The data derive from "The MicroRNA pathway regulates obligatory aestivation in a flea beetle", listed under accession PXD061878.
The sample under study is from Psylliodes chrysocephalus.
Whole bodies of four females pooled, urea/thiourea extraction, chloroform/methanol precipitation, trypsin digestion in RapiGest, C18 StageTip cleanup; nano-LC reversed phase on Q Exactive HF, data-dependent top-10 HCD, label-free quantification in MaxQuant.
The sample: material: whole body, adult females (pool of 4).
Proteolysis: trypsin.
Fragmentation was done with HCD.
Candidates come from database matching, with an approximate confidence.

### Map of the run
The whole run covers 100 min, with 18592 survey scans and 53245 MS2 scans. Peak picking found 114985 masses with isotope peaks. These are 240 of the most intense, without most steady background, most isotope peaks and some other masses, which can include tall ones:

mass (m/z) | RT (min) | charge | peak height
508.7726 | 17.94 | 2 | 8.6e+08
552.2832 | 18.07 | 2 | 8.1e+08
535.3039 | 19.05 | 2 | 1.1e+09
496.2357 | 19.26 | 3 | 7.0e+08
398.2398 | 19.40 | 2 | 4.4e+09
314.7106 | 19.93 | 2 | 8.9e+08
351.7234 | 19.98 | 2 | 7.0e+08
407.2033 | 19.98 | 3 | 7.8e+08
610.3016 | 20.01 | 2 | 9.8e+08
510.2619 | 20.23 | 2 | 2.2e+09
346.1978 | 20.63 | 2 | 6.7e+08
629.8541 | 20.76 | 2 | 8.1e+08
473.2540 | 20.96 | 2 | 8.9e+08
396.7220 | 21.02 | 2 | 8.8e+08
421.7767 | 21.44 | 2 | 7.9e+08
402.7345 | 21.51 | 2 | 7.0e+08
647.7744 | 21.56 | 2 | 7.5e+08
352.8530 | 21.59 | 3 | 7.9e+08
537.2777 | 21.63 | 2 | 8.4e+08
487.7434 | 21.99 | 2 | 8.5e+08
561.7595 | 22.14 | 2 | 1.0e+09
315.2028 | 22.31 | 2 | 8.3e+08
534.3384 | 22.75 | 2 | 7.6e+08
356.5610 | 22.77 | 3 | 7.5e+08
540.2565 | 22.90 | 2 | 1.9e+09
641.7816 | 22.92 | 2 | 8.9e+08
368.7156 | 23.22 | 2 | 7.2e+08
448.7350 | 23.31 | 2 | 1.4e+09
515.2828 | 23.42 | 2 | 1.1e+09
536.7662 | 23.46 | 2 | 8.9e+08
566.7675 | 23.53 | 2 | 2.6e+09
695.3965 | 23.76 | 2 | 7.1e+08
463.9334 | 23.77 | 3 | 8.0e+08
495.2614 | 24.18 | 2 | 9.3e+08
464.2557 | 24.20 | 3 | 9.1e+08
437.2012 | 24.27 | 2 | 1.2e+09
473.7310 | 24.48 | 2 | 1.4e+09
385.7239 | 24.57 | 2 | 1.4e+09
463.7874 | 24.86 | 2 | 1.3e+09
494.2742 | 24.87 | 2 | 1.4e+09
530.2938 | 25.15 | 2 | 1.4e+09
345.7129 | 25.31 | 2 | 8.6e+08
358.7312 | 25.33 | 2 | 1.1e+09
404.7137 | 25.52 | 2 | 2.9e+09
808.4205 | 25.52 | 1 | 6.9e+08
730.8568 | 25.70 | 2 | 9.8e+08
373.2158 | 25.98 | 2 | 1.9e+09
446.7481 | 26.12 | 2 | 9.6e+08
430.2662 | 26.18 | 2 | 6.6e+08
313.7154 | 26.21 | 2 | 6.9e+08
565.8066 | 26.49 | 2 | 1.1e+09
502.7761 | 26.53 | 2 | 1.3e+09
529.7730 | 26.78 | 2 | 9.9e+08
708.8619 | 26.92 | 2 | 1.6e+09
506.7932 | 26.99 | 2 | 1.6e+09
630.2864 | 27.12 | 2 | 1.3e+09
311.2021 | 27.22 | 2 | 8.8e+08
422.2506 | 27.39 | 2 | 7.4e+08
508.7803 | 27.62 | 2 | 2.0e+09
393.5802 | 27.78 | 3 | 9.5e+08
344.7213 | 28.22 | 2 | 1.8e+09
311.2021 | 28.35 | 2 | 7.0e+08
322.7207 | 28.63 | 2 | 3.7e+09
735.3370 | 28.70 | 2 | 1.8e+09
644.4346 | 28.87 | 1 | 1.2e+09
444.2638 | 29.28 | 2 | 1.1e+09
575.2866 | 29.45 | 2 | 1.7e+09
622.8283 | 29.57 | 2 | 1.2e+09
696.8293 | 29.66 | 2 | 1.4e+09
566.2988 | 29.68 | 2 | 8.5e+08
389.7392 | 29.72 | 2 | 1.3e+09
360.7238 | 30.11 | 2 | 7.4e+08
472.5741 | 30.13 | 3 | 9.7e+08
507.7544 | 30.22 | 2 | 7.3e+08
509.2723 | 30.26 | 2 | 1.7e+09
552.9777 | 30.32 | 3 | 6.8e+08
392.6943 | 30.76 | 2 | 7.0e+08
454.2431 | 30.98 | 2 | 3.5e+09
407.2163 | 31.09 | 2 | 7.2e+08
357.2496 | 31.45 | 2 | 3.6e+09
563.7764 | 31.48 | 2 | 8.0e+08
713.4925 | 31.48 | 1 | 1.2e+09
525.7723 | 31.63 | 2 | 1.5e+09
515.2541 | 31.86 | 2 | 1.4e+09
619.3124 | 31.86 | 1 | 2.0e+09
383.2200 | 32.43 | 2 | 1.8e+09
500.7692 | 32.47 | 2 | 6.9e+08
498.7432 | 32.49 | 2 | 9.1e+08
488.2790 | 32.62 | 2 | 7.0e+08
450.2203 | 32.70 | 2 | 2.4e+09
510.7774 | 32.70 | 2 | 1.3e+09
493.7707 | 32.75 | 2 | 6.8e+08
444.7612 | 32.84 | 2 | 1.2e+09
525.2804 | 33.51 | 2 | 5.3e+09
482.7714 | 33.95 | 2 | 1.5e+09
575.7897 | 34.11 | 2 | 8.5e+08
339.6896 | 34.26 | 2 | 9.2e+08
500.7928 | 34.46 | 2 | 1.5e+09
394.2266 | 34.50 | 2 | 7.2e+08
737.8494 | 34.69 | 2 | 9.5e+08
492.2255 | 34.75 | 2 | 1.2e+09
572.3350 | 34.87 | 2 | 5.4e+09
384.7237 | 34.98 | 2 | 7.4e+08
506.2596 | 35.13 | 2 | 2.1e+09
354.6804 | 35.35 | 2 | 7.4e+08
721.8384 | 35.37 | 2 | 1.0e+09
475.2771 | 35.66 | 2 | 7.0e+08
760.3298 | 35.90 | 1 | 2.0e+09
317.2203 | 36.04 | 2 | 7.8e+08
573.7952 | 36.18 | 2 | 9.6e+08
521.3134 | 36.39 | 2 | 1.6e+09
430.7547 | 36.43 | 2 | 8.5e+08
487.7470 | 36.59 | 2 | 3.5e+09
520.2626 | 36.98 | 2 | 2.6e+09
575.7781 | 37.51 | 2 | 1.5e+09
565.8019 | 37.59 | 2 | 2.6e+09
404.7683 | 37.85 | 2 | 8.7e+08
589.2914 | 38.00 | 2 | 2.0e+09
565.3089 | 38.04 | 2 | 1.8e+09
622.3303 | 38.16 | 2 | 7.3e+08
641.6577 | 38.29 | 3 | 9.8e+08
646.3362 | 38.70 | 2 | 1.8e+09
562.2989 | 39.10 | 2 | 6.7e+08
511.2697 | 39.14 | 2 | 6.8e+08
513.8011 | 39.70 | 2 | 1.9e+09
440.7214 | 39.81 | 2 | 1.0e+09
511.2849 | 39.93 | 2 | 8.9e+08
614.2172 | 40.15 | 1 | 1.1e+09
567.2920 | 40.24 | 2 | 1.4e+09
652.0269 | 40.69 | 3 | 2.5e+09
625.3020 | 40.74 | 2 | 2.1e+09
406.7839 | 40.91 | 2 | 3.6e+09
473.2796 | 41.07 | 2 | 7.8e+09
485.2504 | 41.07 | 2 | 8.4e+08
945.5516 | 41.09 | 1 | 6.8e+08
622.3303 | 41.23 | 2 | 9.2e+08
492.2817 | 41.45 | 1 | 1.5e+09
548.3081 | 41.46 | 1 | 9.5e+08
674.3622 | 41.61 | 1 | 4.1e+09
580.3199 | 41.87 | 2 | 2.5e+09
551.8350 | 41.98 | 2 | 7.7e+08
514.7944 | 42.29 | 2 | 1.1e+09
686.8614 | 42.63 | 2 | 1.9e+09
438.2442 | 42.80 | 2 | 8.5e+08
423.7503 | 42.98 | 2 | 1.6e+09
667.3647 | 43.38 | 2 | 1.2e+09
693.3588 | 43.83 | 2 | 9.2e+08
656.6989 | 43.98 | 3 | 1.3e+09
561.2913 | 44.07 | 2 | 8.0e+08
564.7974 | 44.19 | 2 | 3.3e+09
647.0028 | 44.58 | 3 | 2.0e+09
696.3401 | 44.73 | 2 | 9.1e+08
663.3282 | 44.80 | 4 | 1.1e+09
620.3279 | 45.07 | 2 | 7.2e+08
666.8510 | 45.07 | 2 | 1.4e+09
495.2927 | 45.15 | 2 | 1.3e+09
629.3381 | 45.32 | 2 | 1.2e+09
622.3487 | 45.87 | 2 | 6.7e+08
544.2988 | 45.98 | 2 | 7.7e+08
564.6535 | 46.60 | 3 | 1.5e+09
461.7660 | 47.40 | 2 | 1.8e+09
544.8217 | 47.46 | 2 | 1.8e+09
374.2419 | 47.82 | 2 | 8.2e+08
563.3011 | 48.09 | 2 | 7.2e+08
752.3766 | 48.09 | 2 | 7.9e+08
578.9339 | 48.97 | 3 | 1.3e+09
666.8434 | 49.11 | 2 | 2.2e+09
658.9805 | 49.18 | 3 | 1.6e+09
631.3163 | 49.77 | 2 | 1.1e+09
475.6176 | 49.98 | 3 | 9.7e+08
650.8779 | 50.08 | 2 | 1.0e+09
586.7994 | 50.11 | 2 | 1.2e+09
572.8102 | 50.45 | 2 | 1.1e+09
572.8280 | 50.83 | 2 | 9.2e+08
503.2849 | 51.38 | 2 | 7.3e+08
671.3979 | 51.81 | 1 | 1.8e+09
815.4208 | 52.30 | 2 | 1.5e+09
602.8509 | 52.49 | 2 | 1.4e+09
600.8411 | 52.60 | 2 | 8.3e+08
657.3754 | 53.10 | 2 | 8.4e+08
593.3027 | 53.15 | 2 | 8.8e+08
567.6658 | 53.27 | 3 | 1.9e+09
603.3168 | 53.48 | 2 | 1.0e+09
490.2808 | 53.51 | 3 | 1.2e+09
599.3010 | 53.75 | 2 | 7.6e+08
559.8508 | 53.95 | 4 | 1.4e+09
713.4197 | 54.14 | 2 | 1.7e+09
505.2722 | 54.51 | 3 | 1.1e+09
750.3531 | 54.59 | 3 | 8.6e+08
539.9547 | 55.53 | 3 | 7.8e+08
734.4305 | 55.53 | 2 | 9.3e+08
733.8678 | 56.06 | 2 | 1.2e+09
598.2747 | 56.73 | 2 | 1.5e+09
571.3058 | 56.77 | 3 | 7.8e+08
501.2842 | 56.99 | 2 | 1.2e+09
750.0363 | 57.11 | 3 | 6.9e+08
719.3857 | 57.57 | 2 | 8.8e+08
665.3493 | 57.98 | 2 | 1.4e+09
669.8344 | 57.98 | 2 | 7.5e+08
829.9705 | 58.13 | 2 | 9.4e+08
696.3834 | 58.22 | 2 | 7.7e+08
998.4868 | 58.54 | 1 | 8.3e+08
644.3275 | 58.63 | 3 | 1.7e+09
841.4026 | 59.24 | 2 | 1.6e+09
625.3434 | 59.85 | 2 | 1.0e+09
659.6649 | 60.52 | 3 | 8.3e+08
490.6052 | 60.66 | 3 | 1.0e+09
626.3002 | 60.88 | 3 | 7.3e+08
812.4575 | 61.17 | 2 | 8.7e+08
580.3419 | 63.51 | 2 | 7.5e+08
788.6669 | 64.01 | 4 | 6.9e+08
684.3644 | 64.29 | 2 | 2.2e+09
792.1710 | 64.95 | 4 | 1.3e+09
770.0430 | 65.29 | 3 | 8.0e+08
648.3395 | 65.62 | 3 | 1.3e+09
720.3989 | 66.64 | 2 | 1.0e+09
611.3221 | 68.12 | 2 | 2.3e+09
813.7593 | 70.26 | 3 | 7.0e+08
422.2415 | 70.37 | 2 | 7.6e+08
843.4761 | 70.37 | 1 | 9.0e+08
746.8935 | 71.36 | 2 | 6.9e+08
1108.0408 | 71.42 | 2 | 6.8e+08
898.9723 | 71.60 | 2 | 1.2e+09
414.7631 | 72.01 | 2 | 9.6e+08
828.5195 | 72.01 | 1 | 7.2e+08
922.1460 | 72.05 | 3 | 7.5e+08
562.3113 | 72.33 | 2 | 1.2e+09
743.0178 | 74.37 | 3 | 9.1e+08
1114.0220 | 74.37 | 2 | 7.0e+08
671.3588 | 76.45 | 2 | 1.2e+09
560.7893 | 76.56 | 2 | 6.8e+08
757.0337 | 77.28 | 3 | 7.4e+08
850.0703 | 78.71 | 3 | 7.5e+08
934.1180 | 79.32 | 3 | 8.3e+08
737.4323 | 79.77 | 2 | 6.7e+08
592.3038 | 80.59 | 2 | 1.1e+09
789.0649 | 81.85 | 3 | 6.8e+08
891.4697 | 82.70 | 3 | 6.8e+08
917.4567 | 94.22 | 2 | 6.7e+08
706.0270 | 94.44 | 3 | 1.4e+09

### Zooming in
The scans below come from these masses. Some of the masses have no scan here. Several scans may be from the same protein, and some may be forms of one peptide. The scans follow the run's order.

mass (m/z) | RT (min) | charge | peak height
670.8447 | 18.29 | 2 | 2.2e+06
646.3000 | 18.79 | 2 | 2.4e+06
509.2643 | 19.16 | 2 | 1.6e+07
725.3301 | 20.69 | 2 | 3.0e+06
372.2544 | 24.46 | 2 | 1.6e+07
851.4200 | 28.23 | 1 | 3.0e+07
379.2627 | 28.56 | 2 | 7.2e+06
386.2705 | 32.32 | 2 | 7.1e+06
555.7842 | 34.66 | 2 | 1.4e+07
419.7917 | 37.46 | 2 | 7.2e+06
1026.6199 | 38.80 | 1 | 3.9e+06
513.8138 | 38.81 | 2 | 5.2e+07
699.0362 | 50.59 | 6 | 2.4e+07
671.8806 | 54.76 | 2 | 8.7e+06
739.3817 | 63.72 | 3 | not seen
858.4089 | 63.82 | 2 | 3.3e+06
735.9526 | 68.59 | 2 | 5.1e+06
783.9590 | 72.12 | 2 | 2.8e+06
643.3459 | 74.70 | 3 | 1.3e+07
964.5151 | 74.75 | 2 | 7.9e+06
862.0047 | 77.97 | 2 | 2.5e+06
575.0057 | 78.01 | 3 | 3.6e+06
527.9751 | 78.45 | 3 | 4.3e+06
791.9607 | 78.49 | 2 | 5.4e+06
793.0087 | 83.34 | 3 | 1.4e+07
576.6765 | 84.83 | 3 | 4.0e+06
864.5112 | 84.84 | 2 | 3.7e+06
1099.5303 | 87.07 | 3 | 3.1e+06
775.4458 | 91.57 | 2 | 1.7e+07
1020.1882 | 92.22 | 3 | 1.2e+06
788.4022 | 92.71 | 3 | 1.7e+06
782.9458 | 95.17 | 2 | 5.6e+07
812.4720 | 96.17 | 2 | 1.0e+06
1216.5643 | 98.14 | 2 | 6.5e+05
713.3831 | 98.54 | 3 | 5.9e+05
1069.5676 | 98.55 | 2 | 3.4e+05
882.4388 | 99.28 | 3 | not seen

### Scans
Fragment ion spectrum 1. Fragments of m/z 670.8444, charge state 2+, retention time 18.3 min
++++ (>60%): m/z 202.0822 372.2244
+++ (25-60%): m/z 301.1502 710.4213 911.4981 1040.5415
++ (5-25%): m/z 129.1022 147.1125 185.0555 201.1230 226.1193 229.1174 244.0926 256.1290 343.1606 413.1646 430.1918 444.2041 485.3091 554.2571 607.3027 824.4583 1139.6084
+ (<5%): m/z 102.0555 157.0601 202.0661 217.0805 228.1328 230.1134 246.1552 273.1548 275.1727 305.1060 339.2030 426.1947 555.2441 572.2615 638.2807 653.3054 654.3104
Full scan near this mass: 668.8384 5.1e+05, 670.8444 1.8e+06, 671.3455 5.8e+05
Candidates:
1. SNVESNPQLPQK (0.99)
Source protein: Myosin light chain kinase, smooth muscle (PSYICH_LOCUS3362, A0A9P0G9M1)
Explained peaks:
202.0822 → b2
372.2244 → y3
710.4213 → y6
1040.5415 → y9
301.1502 → b3
911.4981 → y8
226.1193 → int(PQ)
129.1022 → y1-H2O
343.1606 → int(NVE)
147.1125 → y1
229.1174 → int(VE)
485.3091 → y4
201.1230 → int(VE-CO)
430.1918 → b4
413.1646 → b4-NH3
1139.6084 → y10
824.4583 → y7
185.0555 → b2-NH3
217.0805 → int(ES)
273.1548 → a3
102.0555 → imm. E
275.1727 → y2
339.2030 → int(PQL)

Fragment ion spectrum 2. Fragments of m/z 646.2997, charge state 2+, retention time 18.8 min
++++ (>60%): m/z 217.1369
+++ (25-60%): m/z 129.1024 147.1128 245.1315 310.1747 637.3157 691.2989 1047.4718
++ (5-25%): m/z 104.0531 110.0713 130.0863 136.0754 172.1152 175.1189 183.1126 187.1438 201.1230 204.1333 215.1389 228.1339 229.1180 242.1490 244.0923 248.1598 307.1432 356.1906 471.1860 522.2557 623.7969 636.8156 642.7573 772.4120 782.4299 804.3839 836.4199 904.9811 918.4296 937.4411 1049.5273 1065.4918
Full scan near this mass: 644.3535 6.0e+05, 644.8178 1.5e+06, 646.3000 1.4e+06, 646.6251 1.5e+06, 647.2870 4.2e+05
Candidates:
1. MLENINNDSNK (0.99)
Source protein: Pentatricopeptide repeat-containing protein (PSYICH_LOCUS3143, A0A9P0CMI8)
Explained peaks:
217.1369 → a2
129.1024 → y1-H2O
1047.4718 → y9
691.2989 → y6
245.1315 → b2
147.1128 → y1
918.4296 → y8
471.1860 → b4-NH3
228.1339 → int(NI)
104.0531 → imm. M
130.0863 → y1-NH3
804.3839 → y7
244.0923 → int(EN)

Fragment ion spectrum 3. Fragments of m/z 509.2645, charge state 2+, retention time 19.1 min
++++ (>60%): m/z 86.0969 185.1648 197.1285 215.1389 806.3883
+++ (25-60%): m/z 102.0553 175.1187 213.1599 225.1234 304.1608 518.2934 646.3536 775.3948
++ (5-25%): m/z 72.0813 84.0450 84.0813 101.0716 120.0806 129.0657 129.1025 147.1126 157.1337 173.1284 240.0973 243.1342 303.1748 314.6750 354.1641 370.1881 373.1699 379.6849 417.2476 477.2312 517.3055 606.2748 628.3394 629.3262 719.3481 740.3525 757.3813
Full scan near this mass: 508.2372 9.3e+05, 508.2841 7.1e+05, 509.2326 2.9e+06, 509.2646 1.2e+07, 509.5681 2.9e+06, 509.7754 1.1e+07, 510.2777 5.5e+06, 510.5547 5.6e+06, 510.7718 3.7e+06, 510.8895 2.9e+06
Candidates:
1. EIEQKNEK (0.95)
Source protein: Myosin light chain kinase, smooth muscle (PSYICH_LOCUS3362, A0A9P0G9M1)
Explained peaks:
215.1389 → a2
86.0969 → imm. L/I
775.3948 → y6
518.2934 → y4
102.0553 → a1
646.3536 → y5
225.1234 → b2-H2O
243.1342 → b2
129.1025 → y1-H2O
354.1641 → b3-H2O
84.0450 → imm. E-H2O
629.3262 → y5-NH3
101.0716 → imm. Q
314.6750 → y5-H2O 2+
757.3813 → y6-H2O
379.6849 → y6-NH3 2+
147.1126 → y1
373.1699 → y3-NH3
84.0813 → imm. K-NH3

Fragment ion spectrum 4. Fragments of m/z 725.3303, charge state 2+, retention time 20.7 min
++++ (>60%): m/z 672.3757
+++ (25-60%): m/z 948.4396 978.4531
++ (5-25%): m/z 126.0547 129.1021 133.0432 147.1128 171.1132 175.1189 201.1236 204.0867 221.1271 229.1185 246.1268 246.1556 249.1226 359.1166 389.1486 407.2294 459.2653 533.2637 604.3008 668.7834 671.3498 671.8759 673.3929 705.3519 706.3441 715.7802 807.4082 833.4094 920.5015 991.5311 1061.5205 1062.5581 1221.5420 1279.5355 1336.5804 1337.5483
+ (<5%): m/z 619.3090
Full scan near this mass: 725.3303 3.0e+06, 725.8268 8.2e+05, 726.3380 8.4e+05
Candidates:
1. VEC[+57.0215]LDQTAATDAR (0.90)
Source protein: Myosin light chain kinase, smooth muscle (PSYICH_LOCUS3362, A0A9P0G9M1)
Explained peaks:
948.4396 → y9
389.1486 → b3
246.1556 → y2
705.3519 → y7
201.1236 → a2
229.1185 → b2
833.4094 → y8
604.3008 → y6
133.0432 → imm. C(cam)
533.2637 → y5
1061.5205 → y10
175.1189 → y1
1221.5420 → y11

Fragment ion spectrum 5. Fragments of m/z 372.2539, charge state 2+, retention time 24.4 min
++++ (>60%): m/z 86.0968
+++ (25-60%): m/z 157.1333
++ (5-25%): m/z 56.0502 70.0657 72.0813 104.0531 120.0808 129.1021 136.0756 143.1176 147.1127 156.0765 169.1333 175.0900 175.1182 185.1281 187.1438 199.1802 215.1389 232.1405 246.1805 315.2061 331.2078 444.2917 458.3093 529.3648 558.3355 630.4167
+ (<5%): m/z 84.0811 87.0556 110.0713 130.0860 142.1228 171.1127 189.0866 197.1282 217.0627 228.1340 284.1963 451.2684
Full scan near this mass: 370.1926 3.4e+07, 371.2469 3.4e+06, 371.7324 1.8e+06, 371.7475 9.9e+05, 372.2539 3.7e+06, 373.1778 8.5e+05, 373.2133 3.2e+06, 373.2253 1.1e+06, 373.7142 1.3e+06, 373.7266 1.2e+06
Candidates:
1. LTAVIVK (0.70)
Source protein: Myosin light chain kinase, smooth muscle (PSYICH_LOCUS3362, A0A9P0G9M1), if the peptide is right
Explained peaks:
86.0968 → imm. L/I
72.0813 → imm. V
147.1127 → y1
187.1438 → a2
529.3648 → y5
129.1021 → y1-H2O
215.1389 → b2
143.1176 → int(AV-CO)
630.4167 → y6
246.1805 → y2
84.0811 → imm. K-NH3
130.0860 → y1-NH3
284.1963 → int(AVI)
197.1282 → b2-H2O
171.1127 → int(AV)

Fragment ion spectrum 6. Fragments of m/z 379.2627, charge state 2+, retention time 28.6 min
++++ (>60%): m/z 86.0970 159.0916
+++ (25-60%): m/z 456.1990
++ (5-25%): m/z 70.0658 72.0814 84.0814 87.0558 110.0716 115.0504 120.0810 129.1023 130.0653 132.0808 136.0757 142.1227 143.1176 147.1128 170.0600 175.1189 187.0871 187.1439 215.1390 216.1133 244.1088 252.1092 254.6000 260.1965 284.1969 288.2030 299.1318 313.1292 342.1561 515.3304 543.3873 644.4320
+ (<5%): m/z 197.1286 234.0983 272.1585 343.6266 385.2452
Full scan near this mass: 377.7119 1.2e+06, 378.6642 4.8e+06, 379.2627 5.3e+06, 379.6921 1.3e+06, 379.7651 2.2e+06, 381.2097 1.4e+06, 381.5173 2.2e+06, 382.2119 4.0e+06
Candidates:
1. LTAVIIK (0.98)
Source protein: Myosin light chain kinase, smooth muscle (PSYICH_LOCUS3362, A0A9P0G9M1)
Explained peaks:
86.0970 → imm. L/I
187.1439 → a2
147.1128 → y1
543.3873 → y5
260.1965 → y2
215.1390 → b2
129.1023 → y1-H2O
644.4320 → y6
284.1969 → int(AVI)
72.0814 → imm. V
84.0814 → imm. K-NH3
272.1585 → int(TAV)
197.1286 → b2-H2O
385.2452 → b4

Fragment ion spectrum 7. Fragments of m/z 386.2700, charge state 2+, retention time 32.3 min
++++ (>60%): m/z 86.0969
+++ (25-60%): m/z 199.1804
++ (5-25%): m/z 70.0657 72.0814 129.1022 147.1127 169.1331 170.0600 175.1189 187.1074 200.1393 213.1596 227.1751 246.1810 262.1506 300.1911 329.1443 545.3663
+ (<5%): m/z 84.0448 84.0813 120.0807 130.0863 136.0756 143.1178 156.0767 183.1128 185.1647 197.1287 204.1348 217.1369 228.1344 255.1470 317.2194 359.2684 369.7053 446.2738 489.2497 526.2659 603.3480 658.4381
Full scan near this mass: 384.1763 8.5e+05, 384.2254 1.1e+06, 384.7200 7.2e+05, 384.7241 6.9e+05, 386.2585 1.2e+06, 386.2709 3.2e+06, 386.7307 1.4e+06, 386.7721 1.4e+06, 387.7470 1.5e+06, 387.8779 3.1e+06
Candidates:
1. LISVIVK (0.95)
Source protein: Myosin light chain kinase, smooth muscle (PSYICH_LOCUS3362, A0A9P0G9M1)
Explained peaks:
86.0969 → imm. L/I
199.1804 → a2
545.3663 → y5
300.1911 → int(ISV)
147.1127 → y1
227.1751 → b2
246.1810 → y2
72.0814 → imm. V
129.1022 → y1-H2O
213.1596 → int(VI)
187.1074 → int(SV)
359.2684 → y3
130.0863 → y1-NH3
185.1647 → int(VI-CO)
84.0813 → imm. K-NH3

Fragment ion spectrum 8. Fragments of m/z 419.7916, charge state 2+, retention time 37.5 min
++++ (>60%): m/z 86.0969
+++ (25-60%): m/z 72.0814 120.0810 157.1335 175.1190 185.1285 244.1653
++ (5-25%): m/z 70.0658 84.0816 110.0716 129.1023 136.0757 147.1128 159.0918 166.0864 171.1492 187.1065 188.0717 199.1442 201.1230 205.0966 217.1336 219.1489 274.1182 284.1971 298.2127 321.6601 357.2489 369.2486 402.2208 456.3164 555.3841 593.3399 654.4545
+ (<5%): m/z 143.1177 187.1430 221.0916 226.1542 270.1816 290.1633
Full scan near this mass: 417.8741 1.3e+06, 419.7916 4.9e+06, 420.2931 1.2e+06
Candidates:
1. LAVVVIPK (0.99)
Source protein: Myosin light chain kinase, smooth muscle (PSYICH_LOCUS3362, A0A9P0G9M1)
Explained peaks:
86.0969 → imm. L/I
244.1653 → y2
185.1285 → b2
157.1335 → a2
72.0814 → imm. V
70.0658 → imm. P
298.2127 → int(VVV)
199.1442 → int(VV)
147.1128 → y1
129.1023 → y1-H2O
171.1492 → int(VV-CO)
456.3164 → y4
555.3841 → y5
369.2486 → int(AVVV)
654.4545 → y6
357.2489 → y3
284.1971 → b3
84.0816 → imm. K-NH3
270.1816 → int(AVV)
226.1542 → y2-H2O

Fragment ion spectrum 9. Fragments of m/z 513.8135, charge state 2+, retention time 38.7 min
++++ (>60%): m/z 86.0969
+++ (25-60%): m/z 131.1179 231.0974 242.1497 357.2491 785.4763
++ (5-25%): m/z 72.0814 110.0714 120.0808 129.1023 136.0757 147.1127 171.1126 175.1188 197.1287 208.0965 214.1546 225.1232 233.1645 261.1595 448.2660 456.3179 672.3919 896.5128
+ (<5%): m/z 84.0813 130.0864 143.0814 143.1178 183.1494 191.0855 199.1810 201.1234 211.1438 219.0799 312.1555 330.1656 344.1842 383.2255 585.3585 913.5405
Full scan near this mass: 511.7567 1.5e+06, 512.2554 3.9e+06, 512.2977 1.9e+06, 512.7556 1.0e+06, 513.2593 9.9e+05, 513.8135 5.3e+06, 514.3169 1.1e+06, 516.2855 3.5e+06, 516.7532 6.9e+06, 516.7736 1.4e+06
Candidates:
1. LQLSEVPLK (0.99)
Source protein: Myosin light chain kinase, smooth muscle (PSYICH_LOCUS3362, A0A9P0G9M1)
Explained peaks:
86.0969 → imm. L/I
357.2491 → y3
242.1497 → b2
785.4763 → y7
225.1232 → b2-NH3
672.3919 → y6
147.1127 → y1
448.2660 → y8-H2O 2+
129.1023 → y1-H2O
456.3179 → y4
896.5128 → y8-NH3
72.0814 → imm. V
197.1287 → int(VP)
214.1546 → a2
211.1438 → int(PL)
130.0864 → y1-NH3
183.1494 → int(PL-CO)
84.0813 → imm. K-NH3
330.1656 → int(LSE)
201.1234 → int(LS)
913.5405 → y8
312.1555 → int(LSE-H2O)
585.3585 → y5

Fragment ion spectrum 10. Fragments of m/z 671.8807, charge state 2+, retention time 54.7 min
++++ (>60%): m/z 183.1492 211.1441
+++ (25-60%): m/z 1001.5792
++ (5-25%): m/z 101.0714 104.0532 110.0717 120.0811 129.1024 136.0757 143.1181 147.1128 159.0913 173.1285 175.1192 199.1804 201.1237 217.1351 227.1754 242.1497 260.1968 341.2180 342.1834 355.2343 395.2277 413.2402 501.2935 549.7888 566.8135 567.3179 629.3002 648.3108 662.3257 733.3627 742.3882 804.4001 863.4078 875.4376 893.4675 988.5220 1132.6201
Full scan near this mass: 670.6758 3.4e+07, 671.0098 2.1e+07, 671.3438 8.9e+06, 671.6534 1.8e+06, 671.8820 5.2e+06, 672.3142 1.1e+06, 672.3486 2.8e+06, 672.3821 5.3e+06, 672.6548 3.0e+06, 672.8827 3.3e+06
Candidates:
1. LLQLAAAFENPR (0.99)
Source protein: Myosin light chain kinase, smooth muscle (PSYICH_LOCUS3362, A0A9P0G9M1)
Explained peaks:
875.4376 → y8
804.4001 → y7
355.2343 → b3
101.0714 → imm. Q
199.1804 → a2
120.0811 → imm. F
988.5220 → y9
733.3627 → y6
227.1754 → b2
662.3257 → y5
175.1192 → y1
549.7888 → y10-H2O 2+

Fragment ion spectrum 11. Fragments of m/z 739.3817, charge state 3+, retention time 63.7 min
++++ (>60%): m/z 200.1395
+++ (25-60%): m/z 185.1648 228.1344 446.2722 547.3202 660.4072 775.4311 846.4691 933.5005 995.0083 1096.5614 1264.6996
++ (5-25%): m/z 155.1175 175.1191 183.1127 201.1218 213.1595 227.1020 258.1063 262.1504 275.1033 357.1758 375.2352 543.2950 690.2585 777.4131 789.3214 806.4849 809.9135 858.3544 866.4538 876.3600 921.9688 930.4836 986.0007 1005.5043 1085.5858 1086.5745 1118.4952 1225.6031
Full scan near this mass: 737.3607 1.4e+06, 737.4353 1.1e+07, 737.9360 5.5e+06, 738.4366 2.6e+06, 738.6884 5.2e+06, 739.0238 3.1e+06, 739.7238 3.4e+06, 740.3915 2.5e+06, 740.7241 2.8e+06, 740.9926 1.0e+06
Candidates:
1. NIEQIADADLKDITGETLEK (0.90)
Source protein: Myosin light chain kinase, smooth muscle (PSYICH_LOCUS3362, A0A9P0G9M1)
Explained peaks:
200.1395 → a2
228.1344 → b2
995.0083 → y18 2+
809.9135 → y15 2+
866.4538 → y16 2+
986.0007 → y18-H2O 2+
1005.5043 → y9
921.9688 → y17-NH3 2+
930.4836 → y17 2+
258.1063 → int(ADA)
357.1758 → b3

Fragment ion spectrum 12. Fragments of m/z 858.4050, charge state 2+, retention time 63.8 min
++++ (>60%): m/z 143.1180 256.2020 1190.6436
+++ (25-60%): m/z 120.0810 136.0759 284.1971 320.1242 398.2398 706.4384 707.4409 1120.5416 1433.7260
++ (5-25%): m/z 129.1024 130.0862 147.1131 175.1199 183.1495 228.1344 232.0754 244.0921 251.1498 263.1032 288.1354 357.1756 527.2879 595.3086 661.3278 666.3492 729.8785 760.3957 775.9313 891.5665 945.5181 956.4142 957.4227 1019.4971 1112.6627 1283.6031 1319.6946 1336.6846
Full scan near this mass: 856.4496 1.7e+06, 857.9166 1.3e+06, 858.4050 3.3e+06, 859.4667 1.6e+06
Candidates:
1. DFGLYTC[+57.0215]VVSNEVGR (0.95)
Source protein: Myosin light chain kinase, smooth muscle (PSYICH_LOCUS3362, A0A9P0G9M1)
Explained peaks:
136.0759 → imm. Y
320.1242 → b3
120.0810 → imm. F
1120.5416 → y10
1283.6031 → y11
175.1199 → y1
1019.4971 → y9
760.3957 → y7
661.3278 → y6
956.4142 → b8
263.1032 → b2

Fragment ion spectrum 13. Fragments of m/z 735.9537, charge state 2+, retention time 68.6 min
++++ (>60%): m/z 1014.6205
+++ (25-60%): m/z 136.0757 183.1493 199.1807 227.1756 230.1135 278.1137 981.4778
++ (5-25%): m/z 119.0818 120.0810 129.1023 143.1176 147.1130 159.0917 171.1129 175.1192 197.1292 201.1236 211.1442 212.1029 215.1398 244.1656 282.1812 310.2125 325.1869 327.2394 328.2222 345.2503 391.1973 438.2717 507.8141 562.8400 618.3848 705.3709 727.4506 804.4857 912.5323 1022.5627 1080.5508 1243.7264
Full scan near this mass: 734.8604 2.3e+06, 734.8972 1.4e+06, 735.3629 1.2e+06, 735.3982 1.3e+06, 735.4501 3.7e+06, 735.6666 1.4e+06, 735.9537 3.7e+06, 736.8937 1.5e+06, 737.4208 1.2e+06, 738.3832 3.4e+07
Candidates:
1. LLTQPLSVASSLLK as its M+1 isotope (0.90)
Source protein: Myosin light chain kinase, smooth muscle (PSYICH_LOCUS3362, A0A9P0G9M1)
Explained peaks:
1014.6205 → y10
199.1807 → a2
227.1756 → b2
230.1135 → int(TQ)
183.1493 → int(PL-CO)
507.8141 → y10 2+
804.4857 → y8
211.1442 → int(PL)
129.1023 → y1-H2O
328.2222 → b3
310.2125 → b3-H2O
618.3848 → y6
1243.7264 → y12
438.2717 → b4-H2O
212.1029 → int(TQ-H2O)
147.1130 → y1
562.8400 → y11-H2O 2+
201.1236 → int(LS)
215.1398 → int(LT)
197.1292 → int(LT-H2O)
143.1176 → int(VA-CO)
171.1129 → int(VA)

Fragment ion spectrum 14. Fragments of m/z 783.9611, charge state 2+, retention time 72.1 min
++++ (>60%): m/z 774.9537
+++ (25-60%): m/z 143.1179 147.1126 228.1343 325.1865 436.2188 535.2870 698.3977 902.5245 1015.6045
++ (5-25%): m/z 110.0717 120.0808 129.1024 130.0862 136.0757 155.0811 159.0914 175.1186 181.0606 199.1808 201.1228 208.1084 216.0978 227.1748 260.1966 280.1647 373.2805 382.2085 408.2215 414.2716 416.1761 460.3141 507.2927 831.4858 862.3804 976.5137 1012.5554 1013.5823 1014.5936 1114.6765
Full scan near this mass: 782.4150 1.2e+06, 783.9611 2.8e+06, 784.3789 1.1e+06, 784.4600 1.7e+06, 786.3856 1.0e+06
Candidates:
1. QPVQVLAEEISLLK (0.99)
Source protein: Myosin light chain kinase, smooth muscle (PSYICH_LOCUS3362, A0A9P0G9M1)
Explained peaks:
774.9537 → parent-H2O 2+
1015.6045 → y9
436.2188 → b4-NH3
228.1343 → int(VQ)
325.1865 → b3
535.2870 → b5-NH3
902.5245 → y8
147.1126 → y1
129.1024 → y1-H2O
260.1966 → y2
1114.6765 → y10
130.0862 → y1-NH3
831.4858 → y7
460.3141 → y4
208.1084 → b2-H2O
976.5137 → b9-H2O
199.1808 → int(LL-CO)
201.1228 → int(IS)
373.2805 → y3
227.1748 → int(LL)

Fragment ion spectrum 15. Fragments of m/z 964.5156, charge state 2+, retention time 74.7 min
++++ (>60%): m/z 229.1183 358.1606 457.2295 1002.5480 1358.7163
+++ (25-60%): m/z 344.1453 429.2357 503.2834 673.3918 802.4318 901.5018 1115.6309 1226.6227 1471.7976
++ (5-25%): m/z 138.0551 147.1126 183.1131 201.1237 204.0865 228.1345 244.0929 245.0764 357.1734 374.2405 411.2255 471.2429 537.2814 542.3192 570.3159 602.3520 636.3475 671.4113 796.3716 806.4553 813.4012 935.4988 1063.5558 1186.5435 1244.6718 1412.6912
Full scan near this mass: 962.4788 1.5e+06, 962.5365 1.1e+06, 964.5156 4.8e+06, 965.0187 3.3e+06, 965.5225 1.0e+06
Candidates:
1. LDEVINELTVEAVEQVK (0.99)
Source protein: Myosin light chain kinase, smooth muscle (PSYICH_LOCUS3362, A0A9P0G9M1)
Explained peaks:
358.1606 → b3
457.2295 → b4
1358.7163 → y12
1002.5480 → y9
229.1183 → b2
1115.6309 → y10
1471.7976 → y13
802.4318 → y7
344.1453 → int(DEV)
901.5018 → y8
503.2834 → y4
429.2357 → a4
673.3918 → y6
1244.6718 → y11
201.1237 → a2
245.0764 → int(DE)
813.4012 → b7
602.3520 → y5
570.3159 → b5
374.2405 → y3
542.3192 → a5
147.1126 → y1
228.1345 → int(IN)
796.3716 → b7-NH3
244.0929 → int(NE)

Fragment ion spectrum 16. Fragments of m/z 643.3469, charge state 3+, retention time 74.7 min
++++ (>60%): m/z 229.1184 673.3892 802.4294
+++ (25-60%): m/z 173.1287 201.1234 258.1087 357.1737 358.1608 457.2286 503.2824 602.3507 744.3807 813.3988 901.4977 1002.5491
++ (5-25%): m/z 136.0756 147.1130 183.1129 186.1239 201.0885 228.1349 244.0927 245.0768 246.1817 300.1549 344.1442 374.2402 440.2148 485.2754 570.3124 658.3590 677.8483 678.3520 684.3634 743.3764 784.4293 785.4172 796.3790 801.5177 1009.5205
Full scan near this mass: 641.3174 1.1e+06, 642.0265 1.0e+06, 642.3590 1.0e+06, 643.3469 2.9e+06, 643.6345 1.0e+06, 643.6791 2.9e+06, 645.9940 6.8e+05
The same neutral mass as scan 15, in a different charge state and at about the same time. Shared peaks include scan 15's y1, y3, y4, y5, y6, y7, y8 and y9.
Candidates:
1. LDEVINELTVEAVEQVK (0.99)
Source protein: Myosin light chain kinase, smooth muscle (PSYICH_LOCUS3362, A0A9P0G9M1)
Explained peaks:
802.4294 → y7
229.1184 → b2
673.3892 → y6
201.1234 → a2
1002.5491 → y9
602.3507 → y5
457.2286 → b4
358.1608 → b3
901.4977 → y8
503.2824 → y4
813.3988 → b7
258.1087 → int(EQ)
201.0885 → int(EA)
147.1130 → y1
374.2402 → y3
344.1442 → int(DEV)
244.0927 → int(NE)
570.3124 → b5
485.2754 → y4-H2O
245.0768 → int(DE)
300.1549 → int(VEA)
796.3790 → b7-NH3
228.1349 → int(IN)
1009.5205 → b9-H2O
246.1817 → y2
684.3634 → b6

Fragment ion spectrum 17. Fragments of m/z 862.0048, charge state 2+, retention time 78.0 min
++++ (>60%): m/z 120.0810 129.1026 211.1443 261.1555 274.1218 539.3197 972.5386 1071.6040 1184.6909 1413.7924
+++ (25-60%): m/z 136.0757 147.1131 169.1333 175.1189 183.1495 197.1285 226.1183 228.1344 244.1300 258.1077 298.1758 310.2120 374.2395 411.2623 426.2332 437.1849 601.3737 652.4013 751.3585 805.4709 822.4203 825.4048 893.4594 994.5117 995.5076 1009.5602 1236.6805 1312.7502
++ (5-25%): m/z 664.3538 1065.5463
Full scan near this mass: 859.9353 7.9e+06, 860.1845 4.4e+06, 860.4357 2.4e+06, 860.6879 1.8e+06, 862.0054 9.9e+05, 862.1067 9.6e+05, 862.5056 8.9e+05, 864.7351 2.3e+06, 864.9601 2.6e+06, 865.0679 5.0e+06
Candidates:
1. LPVTQLVEELNIINK (0.99)
Source protein: Myosin light chain kinase, smooth muscle (PSYICH_LOCUS3362, A0A9P0G9M1)
Explained peaks:
211.1443 → b2
261.1555 → y2
1071.6040 → y9
539.3197 → b5
972.5386 → y8
129.1026 → y1-H2O
1184.6909 → y10
1413.7924 → y12
374.2395 → y3
183.1495 → a2
147.1131 → y1
310.2120 → b3
805.4709 → y14 2+
652.4013 → b6
169.1333 → int(PV-CO)
298.1758 → int(PVT)
197.1285 → int(PV)
426.2332 → int(PVTQ)
228.1344 → int(LN)
1236.6805 → b11
411.2623 → b4
601.3737 → y5
244.1300 → y2-NH3
1312.7502 → y11
1009.5602 → b9

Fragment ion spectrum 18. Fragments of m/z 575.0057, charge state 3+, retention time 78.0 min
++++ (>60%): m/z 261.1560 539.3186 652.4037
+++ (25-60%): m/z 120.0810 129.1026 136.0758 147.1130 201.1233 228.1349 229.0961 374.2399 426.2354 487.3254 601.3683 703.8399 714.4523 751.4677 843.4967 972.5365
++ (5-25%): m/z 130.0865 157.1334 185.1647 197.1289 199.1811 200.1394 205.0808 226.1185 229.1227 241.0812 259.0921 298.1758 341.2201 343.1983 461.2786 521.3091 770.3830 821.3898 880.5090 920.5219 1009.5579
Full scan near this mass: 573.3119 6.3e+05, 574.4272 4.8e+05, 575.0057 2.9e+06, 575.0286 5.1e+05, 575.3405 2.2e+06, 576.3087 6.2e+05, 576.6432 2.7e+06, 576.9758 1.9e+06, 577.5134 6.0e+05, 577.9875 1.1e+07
Same neutral mass as scan 17, at another charge and at about the same time. Shared peaks include scan 17's b5, b6, b9, y1, y2, y3, y5 and y8.
Candidates:
1. LPVTQLVEELNIINK (0.99)
Source protein: Myosin light chain kinase, smooth muscle (PSYICH_LOCUS3362, A0A9P0G9M1)
Explained peaks:
539.3186 → b5
652.4037 → b6
261.1560 → y2
374.2399 → y3
601.3683 → y5
972.5365 → y8
228.1349 → int(LN)
147.1130 → y1
714.4523 → y6
843.4967 → y7
129.1026 → y1-H2O
201.1233 → int(VT)
751.4677 → b7
426.2354 → int(PVTQ)
487.3254 → y4
200.1394 → int(LN-CO)
259.0921 → int(EE)
1009.5579 → b9
521.3091 → b5-H2O
341.2201 → int(QLV)
880.5090 → b8
130.0865 → y1-NH3
197.1289 → int(PV)
298.1758 → int(PVT)
343.1983 → int(TQL)
241.0812 → int(EE-H2O)

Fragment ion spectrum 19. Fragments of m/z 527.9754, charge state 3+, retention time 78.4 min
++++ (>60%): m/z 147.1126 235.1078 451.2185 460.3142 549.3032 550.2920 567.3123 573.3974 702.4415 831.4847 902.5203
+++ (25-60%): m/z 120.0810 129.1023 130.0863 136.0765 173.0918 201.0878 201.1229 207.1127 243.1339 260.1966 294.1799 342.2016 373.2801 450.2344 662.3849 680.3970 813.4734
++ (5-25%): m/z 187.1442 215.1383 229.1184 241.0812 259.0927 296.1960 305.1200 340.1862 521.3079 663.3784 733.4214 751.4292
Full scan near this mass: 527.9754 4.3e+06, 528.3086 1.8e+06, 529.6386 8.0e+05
Candidates:
1. QPIEVLAEEISLLK (0.99)
Source protein: Myosin light chain kinase, smooth muscle (PSYICH_LOCUS3362, A0A9P0G9M1)
Explained peaks:
460.3142 → y4
702.4415 → y6
567.3123 → b5
549.3032 → b5-H2O
831.4847 → y7
573.3974 → y5
147.1126 → y1
550.2920 → b5-NH3
451.2185 → b4-NH3
902.5203 → y8
260.1966 → y2
243.1339 → int(IE)
129.1023 → y1-H2O
201.1229 → int(IS)
662.3849 → b6-H2O
201.0878 → int(AE)
680.3970 → b6
450.2344 → b4-H2O
130.0863 → y1-NH3
813.4734 → y7-H2O
373.2801 → y3
342.2016 → int(IEV)
173.0918 → int(AE-CO)
663.3784 → b6-NH3
751.4292 → b7
733.4214 → b7-H2O
340.1862 → int(PIE)
259.0927 → int(EE)
241.0812 → int(EE-H2O)
187.1442 → y3 2+
215.1383 → int(IE-CO)
229.1184 → int(EV)

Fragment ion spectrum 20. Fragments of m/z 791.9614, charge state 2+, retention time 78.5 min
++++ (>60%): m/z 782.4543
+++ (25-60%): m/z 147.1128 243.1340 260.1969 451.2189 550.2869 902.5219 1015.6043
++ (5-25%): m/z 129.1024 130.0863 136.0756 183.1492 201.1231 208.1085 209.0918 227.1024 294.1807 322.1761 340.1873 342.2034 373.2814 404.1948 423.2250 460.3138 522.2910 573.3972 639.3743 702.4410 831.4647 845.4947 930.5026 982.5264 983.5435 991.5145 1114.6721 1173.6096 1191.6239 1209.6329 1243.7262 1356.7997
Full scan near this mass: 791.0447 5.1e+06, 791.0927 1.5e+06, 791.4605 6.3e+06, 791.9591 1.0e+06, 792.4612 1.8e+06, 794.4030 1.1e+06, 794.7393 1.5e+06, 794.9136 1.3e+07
Candidates:
1. QPIEVLAEEISLLK as its M+1 isotope (0.99)
Source protein: Myosin light chain kinase, smooth muscle (PSYICH_LOCUS3362, A0A9P0G9M1)
Explained peaks:
782.4543 → parent-H2O 2+
451.2189 → b4-NH3
1015.6043 → y9
243.1340 → int(IE)
902.5219 → y8
260.1969 → y2
550.2869 → b5-NH3
147.1128 → y1
208.1085 → b2-H2O
460.3138 → y4
129.1024 → y1-H2O
1114.6721 → y10
130.0863 → y1-NH3
991.5145 → b9-H2O
322.1761 → b3-NH3
209.0918 → b2-NH3
342.2034 → int(IEV)
340.1873 → int(PIE)
373.2814 → y3
201.1231 → int(IS)
1243.7262 → y11
702.4410 → y6
1209.6329 → b11
573.3972 → y5
1191.6239 → b11-H2O
1356.7997 → y12

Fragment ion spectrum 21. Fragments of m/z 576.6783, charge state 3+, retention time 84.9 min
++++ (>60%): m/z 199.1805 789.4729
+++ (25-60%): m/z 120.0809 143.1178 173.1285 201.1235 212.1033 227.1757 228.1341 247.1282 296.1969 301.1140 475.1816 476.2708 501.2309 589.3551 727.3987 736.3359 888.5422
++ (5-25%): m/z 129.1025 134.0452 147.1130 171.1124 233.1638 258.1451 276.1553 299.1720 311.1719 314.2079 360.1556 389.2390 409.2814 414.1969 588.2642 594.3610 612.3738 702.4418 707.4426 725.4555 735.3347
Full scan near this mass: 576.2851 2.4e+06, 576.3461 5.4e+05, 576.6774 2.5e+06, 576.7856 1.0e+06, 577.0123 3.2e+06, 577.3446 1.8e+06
Candidates:
1. IISIGQDIVSLLSLEK (0.99)
Source protein: Myosin light chain kinase, smooth muscle (PSYICH_LOCUS3362, A0A9P0G9M1)
Explained peaks:
789.4729 → y7
199.1805 → a2
888.5422 → y8
173.1285 → int(IS-CO)
727.3987 → b7
476.2708 → y4
589.3551 → y5
227.1757 → b2
143.1178 → int(IG-CO)
201.1235 → int(IS)
301.1140 → int(GQD)
296.1969 → b3-H2O
702.4418 → y6
314.2079 → b3
299.1720 → int(IGQ)
612.3738 → b6
171.1124 → int(IG)
409.2814 → b4-H2O
258.1451 → y2-H2O
414.1969 → int(IGQD)
276.1553 → y2
147.1130 → y1
389.2390 → y3
594.3610 → b6-H2O
129.1025 → y1-H2O

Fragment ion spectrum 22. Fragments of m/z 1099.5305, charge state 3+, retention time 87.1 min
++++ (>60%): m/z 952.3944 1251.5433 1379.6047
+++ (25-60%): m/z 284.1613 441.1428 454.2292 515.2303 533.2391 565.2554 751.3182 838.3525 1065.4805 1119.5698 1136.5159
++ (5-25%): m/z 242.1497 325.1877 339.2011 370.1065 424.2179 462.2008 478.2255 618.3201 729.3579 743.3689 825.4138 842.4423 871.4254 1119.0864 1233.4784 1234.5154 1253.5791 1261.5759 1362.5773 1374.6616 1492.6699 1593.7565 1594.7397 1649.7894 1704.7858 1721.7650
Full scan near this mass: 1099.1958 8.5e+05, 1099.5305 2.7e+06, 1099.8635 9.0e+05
Candidates:
1. STIC[+57.0215]APLQDFQLSIQTLQDALNSGESSSER as its M+1 isotope (0.98)
Source protein: Myosin light chain kinase, smooth muscle (PSYICH_LOCUS3362, A0A9P0G9M1)
Explained peaks:
952.3944 → y9
1251.5433 → y12
1379.6047 → y13
838.3525 → y8
751.3182 → y7
1065.4805 → y10
1136.5159 → y11
565.2554 → y5
533.2391 → b5
515.2303 → b5-H2O
284.1613 → b3-H2O
454.2292 → int(PLQD)
729.3579 → int(PLQDFQ)
1593.7565 → y15
1362.5773 → y13-NH3
1492.6699 → y14
462.2008 → b4
1234.5154 → y12-NH3
1721.7650 → y16
478.2255 → y4
1261.5759 → b11
339.2011 → int(PLQ)
242.1497 → int(LQ)
1374.6616 → b12
871.4254 → b8
743.3689 → b7
1704.7858 → y16-NH3

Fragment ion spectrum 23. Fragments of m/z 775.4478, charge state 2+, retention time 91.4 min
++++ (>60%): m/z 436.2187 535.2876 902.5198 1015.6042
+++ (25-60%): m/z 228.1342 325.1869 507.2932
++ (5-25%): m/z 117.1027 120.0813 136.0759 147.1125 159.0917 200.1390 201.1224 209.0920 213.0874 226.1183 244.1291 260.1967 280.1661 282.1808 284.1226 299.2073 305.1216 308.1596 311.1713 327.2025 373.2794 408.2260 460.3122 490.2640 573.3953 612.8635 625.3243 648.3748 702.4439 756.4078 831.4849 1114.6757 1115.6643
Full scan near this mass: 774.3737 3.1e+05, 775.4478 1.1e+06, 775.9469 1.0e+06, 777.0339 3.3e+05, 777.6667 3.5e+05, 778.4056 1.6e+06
Relative to scan 14, the neutral mass is about 17.03 Da lighter. Recurring here: that scan's y1, y2, y3, y4, y7, y8, y9 and y10. Moved by the same mass: that scan's b3 to 308.1596.
Candidates:
1. [-17.0265]-QPVQVLAEEISLLK (0.99)
Source protein: Myosin light chain kinase, smooth muscle (PSYICH_LOCUS3362, A0A9P0G9M1)
Explained peaks:
436.2187 → b4
1015.6042 → y9
535.2876 → b5
902.5198 → y8
228.1342 → int(VQ)
325.1869 → int(PVQ)
507.2932 → a5
1114.6757 → y10
460.3122 → y4
831.4849 → y7
280.1661 → a3
408.2260 → a4
648.3748 → b6
147.1125 → y1
612.8635 → y11-H2O 2+
209.0920 → b2
702.4439 → y6
260.1967 → y2
327.2025 → int(VQV)
373.2794 → y3
200.1390 → int(VQ-CO)
201.1224 → int(IS)
573.3953 → y5
308.1596 → b3

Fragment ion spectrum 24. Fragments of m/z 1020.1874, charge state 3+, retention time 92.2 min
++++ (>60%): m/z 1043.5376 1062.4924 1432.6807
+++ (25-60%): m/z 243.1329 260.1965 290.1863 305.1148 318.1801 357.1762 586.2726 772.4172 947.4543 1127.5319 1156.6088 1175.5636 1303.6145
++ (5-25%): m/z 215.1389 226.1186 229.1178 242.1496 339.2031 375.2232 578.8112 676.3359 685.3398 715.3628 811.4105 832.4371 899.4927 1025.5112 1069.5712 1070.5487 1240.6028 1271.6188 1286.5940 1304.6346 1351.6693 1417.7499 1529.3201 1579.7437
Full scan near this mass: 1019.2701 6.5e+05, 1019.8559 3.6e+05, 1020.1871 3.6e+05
Candidates:
1. ISASLNELSQILENIEQIDDTNLEDIK as its M+1 isotope (0.85)
Source protein: Myosin light chain kinase, smooth muscle (PSYICH_LOCUS3362, A0A9P0G9M1)
Explained peaks:
1062.4924 → y9
1432.6807 → y12
1043.5376 → b10
1156.6088 → b11
1175.5636 → y10
357.1762 → int(LNE)
260.1965 → y2
947.4543 → y8
1303.6145 → y11
243.1329 → int(EL)
715.3628 → b7
811.4105 → b8-NH3
215.1389 → int(EL-CO)
1025.5112 → b10-H2O
229.1178 → int(ID)
832.4371 → y7
1286.5940 → y11-NH3
242.1496 → int(QI)
375.2232 → y3

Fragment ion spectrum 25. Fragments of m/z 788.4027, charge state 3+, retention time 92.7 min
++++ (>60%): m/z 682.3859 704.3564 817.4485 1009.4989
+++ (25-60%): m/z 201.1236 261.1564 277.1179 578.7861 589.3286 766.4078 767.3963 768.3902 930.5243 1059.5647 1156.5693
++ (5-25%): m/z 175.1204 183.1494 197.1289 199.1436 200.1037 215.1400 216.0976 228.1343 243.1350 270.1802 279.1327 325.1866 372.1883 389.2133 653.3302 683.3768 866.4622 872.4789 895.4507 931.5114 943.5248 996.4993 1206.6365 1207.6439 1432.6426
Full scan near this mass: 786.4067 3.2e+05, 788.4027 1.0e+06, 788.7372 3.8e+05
Candidates:
1. DIHTSVIENFFEILDSLQNK as its M+1 isotope (0.99)
Source protein: Myosin light chain kinase, smooth muscle (PSYICH_LOCUS3362, A0A9P0G9M1)
Explained peaks:
704.3564 → y6
817.4485 → y7
1009.4989 → b9
1156.5693 → b10
261.1564 → y2
930.5243 → y8
1059.5647 → y9
201.1236 → a2
766.4078 → b7
589.3286 → y5
277.1179 → int(FE)
578.7861 → b10 2+
243.1350 → y4-NH3 2+
389.2133 → y3
653.3302 → b6
1207.6439 → y10 13C
1206.6365 → y10
372.1883 → y3-NH3
895.4507 → b8

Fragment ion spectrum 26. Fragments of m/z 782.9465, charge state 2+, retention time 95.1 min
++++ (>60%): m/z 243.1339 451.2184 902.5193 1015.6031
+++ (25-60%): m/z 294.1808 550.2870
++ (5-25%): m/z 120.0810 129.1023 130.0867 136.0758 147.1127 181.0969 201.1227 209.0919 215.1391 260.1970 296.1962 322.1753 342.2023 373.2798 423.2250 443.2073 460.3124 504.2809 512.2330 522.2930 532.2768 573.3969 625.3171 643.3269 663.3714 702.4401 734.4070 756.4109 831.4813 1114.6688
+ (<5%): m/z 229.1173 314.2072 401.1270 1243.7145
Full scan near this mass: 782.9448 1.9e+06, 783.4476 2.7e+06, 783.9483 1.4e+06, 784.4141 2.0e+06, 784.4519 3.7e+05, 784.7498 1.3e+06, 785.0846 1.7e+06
Relative to scan 19, this peptide measures about 17.03 Da lighter. Recurring here: that scan's y1, y2, y3, y4, y5, y6, y7 and y8. Moved by the same mass: scan 19's b5 to 550.2870, b6 to 663.3714, b7 to 734.4070.
Candidates:
1. [-17.0265]-QPIEVLAEEISLLK (0.99)
Source protein: Myosin light chain kinase, smooth muscle (PSYICH_LOCUS3362, A0A9P0G9M1)
Explained peaks:
451.2184 → b4
1015.6031 → y9
243.1339 → int(IE)
902.5193 → y8
550.2870 → b5
294.1808 → a3
831.4813 → y7
460.3124 → y4
423.2250 → a4
1114.6688 → y10
342.2023 → int(IEV)
522.2930 → a5
663.3714 → b6
702.4401 → y6
147.1127 → y1
209.0919 → b2
322.1753 → b3
260.1970 → y2
201.1227 → int(IS)
373.2798 → y3
296.1962 → int(ISL-H2O)
573.3969 → y5
215.1391 → int(IE-CO)
734.4070 → b7
532.2768 → b5-H2O
130.0867 → y1-NH3
181.0969 → a2
129.1023 → y1-H2O
314.2072 → int(ISL)
1243.7145 → y11
229.1173 → int(EV)

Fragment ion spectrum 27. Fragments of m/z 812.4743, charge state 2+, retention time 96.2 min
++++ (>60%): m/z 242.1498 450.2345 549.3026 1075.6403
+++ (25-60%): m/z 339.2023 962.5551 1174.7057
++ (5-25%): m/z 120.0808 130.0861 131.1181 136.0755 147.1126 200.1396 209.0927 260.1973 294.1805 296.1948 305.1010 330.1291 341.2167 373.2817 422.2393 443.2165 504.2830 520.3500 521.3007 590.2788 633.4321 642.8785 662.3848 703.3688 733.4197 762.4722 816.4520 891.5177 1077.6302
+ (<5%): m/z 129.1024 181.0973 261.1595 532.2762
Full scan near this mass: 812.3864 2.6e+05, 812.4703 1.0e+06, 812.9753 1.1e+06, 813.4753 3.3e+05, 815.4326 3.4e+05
Candidates:
1. [-17.0265]-QPLQVLAEEIFLLK (0.99)
Source protein: Myosin light chain kinase, smooth muscle (PSYICH_LOCUS3362, A0A9P0G9M1)
Explained peaks:
450.2345 → b4
549.3026 → b5
1075.6403 → y9
242.1498 → int(LQ)
962.5551 → y8
339.2023 → int(PLQ)
1174.7057 → y10
891.5177 → y7
422.2393 → a4
147.1126 → y1
520.3500 → y4
294.1805 → a3
260.1973 → y2
373.2817 → y3
662.3848 → b6
120.0808 → imm. F
443.2165 → int(LAEE)
762.4722 → y6
341.2167 → int(LQV)
633.4321 → y5
209.0927 → b2
733.4197 → b7
330.1291 → int(AEE)
130.0861 → y1-NH3
642.8785 → y11-H2O 2+
532.2762 → b5-NH3
181.0973 → a2
129.1024 → y1-H2O
261.1595 → int(IF)

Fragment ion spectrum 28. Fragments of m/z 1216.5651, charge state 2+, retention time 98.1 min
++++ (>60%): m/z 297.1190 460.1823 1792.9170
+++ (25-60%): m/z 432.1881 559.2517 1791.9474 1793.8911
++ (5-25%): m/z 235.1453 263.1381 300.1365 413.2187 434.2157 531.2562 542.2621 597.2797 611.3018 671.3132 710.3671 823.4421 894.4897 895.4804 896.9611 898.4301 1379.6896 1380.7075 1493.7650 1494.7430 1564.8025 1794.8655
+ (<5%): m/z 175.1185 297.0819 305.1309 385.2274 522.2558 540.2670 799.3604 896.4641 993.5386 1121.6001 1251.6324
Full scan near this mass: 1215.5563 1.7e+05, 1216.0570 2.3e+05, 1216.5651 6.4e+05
Candidates: no peptide assigned

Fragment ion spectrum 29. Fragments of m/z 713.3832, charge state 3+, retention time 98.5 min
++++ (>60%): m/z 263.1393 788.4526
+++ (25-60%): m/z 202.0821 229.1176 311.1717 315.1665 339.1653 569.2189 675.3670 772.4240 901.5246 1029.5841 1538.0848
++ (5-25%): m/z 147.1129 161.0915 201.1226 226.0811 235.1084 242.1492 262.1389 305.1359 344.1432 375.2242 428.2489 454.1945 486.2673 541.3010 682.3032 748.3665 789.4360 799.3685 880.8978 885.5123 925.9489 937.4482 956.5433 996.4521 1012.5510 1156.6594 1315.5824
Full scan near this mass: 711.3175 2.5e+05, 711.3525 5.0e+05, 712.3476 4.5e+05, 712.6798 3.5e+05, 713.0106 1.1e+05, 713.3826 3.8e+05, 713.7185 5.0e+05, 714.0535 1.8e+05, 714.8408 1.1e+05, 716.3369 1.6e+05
Candidates:
1. [-17.0265]-QNIDDISNLLQILSNVIDK (0.99)
Source protein: Myosin light chain kinase, smooth muscle (PSYICH_LOCUS3362, A0A9P0G9M1)
Explained peaks:
788.4526 → y7
311.1717 → a3
675.3670 → y6
569.2189 → b5
1029.5841 → y9
339.1653 → b3
901.5246 → y8
315.1665 → int(ISN)
229.1176 → int(ID)
202.0821 → int(SN)
996.4521 → b9
201.1226 → int(IS)
262.1389 → y2
428.2489 → int(ISNL)
375.2242 → y3
682.3032 → b6
226.0811 → b2
344.1432 → int(IDD)
1012.5510 → y9-NH3
454.1945 → b4
147.1129 → y1
242.1492 → int(LQ)

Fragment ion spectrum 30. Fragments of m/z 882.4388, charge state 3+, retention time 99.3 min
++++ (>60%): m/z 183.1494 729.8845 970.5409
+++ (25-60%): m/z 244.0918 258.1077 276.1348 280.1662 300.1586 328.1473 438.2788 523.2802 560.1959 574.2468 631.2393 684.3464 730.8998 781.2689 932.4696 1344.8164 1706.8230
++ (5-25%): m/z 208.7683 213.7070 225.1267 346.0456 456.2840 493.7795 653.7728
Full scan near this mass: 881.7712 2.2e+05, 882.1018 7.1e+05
Candidates: unidentified

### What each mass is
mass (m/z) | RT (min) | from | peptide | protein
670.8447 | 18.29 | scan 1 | SNVESNPQLPQK | Myosin light chain kinase, smooth muscle (A0A9P0G9M1)
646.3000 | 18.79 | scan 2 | MLENINNDSNK | Pentatricopeptide repeat-containing protein (A0A9P0CMI8)
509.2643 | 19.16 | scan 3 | EIEQKNEK | Myosin light chain kinase, smooth muscle (A0A9P0G9M1)
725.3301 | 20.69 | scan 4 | VEC[+57.0215]LDQTAATDAR | Myosin light chain kinase, smooth muscle (A0A9P0G9M1)
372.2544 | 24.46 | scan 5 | LTAVIVK (uncertain) | Myosin light chain kinase, smooth muscle (A0A9P0G9M1), if the peptide is right
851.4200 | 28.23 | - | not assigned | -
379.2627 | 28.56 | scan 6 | LTAVIIK | Myosin light chain kinase, smooth muscle (A0A9P0G9M1)
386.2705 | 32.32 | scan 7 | LISVIVK | Myosin light chain kinase, smooth muscle (A0A9P0G9M1)
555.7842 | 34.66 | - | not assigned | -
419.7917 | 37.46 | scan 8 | LAVVVIPK | Myosin light chain kinase, smooth muscle (A0A9P0G9M1)
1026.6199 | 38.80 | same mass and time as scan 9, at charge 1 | LQLSEVPLK | Myosin light chain kinase, smooth muscle (A0A9P0G9M1)
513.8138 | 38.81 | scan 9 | LQLSEVPLK | Myosin light chain kinase, smooth muscle (A0A9P0G9M1)
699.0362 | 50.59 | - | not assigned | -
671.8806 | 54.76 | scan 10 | LLQLAAAFENPR | Myosin light chain kinase, smooth muscle (A0A9P0G9M1)
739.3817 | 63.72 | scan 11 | NIEQIADADLKDITGETLEK | Myosin light chain kinase, smooth muscle (A0A9P0G9M1)
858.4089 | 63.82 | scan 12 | DFGLYTC[+57.0215]VVSNEVGR | Myosin light chain kinase, smooth muscle (A0A9P0G9M1)
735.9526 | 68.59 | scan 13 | LLTQPLSVASSLLK as its M+1 isotope | Myosin light chain kinase, smooth muscle (A0A9P0G9M1)
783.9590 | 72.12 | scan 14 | QPVQVLAEEISLLK | Myosin light chain kinase, smooth muscle (A0A9P0G9M1)
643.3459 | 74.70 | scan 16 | LDEVINELTVEAVEQVK | Myosin light chain kinase, smooth muscle (A0A9P0G9M1)
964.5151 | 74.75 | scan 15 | LDEVINELTVEAVEQVK | Myosin light chain kinase, smooth muscle (A0A9P0G9M1)
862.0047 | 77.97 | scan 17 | LPVTQLVEELNIINK | Myosin light chain kinase, smooth muscle (A0A9P0G9M1)
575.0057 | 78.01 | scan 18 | LPVTQLVEELNIINK | Myosin light chain kinase, smooth muscle (A0A9P0G9M1)
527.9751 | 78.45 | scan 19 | QPIEVLAEEISLLK | Myosin light chain kinase, smooth muscle (A0A9P0G9M1)
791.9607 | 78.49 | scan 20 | QPIEVLAEEISLLK as its M+1 isotope | Myosin light chain kinase, smooth muscle (A0A9P0G9M1)
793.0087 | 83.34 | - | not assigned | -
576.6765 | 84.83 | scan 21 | IISIGQDIVSLLSLEK | Myosin light chain kinase, smooth muscle (A0A9P0G9M1)
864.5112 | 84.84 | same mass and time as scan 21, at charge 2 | IISIGQDIVSLLSLEK | Myosin light chain kinase, smooth muscle (A0A9P0G9M1)
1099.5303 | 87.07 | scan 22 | STIC[+57.0215]APLQDFQLSIQTLQDALNSGESSSER as its M+1 isotope | Myosin light chain kinase, smooth muscle (A0A9P0G9M1)
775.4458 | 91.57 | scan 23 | [-17.0265]-QPVQVLAEEISLLK | Myosin light chain kinase, smooth muscle (A0A9P0G9M1)
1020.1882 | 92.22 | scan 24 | ISASLNELSQILENIEQIDDTNLEDIK as its M+1 isotope | Myosin light chain kinase, smooth muscle (A0A9P0G9M1)
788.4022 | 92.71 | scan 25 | DIHTSVIENFFEILDSLQNK as its M+1 isotope | Myosin light chain kinase, smooth muscle (A0A9P0G9M1)
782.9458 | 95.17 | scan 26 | [-17.0265]-QPIEVLAEEISLLK | Myosin light chain kinase, smooth muscle (A0A9P0G9M1)
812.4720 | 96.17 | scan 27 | [-17.0265]-QPLQVLAEEIFLLK | Myosin light chain kinase, smooth muscle (A0A9P0G9M1)
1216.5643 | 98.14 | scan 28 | not assigned | -
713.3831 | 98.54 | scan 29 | [-17.0265]-QNIDDISNLLQILSNVIDK | Myosin light chain kinase, smooth muscle (A0A9P0G9M1)
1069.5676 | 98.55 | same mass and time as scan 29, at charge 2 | [-17.0265]-QNIDDISNLLQILSNVIDK | Myosin light chain kinase, smooth muscle (A0A9P0G9M1)
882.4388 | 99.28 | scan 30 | not assigned | -

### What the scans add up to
- Scans 1, 3, 4, 6, 7, 8, 9, 10, 11, 12, 13, 14, 15, 16, 17, 18, 19, 20, 21, 22, 23, 24, 25, 26, 27 and 29: 21 peptides of Myosin light chain kinase, smooth muscle (PSYICH_LOCUS3362, A0A9P0G9M1). These scans cover residues 3762-3769, 3917-3962, 4286-4305, 4852-4870, 5219-5225, 5444-5452, 5888-5899, 6058-6071, 6104-6123, 6197-6213, 6243-6256, 6432-6445, 6642-6668, 6862-6868, 8046-8060, 8221-8234, 8688-8695, 10626-10640, 10647-10659 and 11609-11620 of its 12291 residues. Scan 5 may belong here too.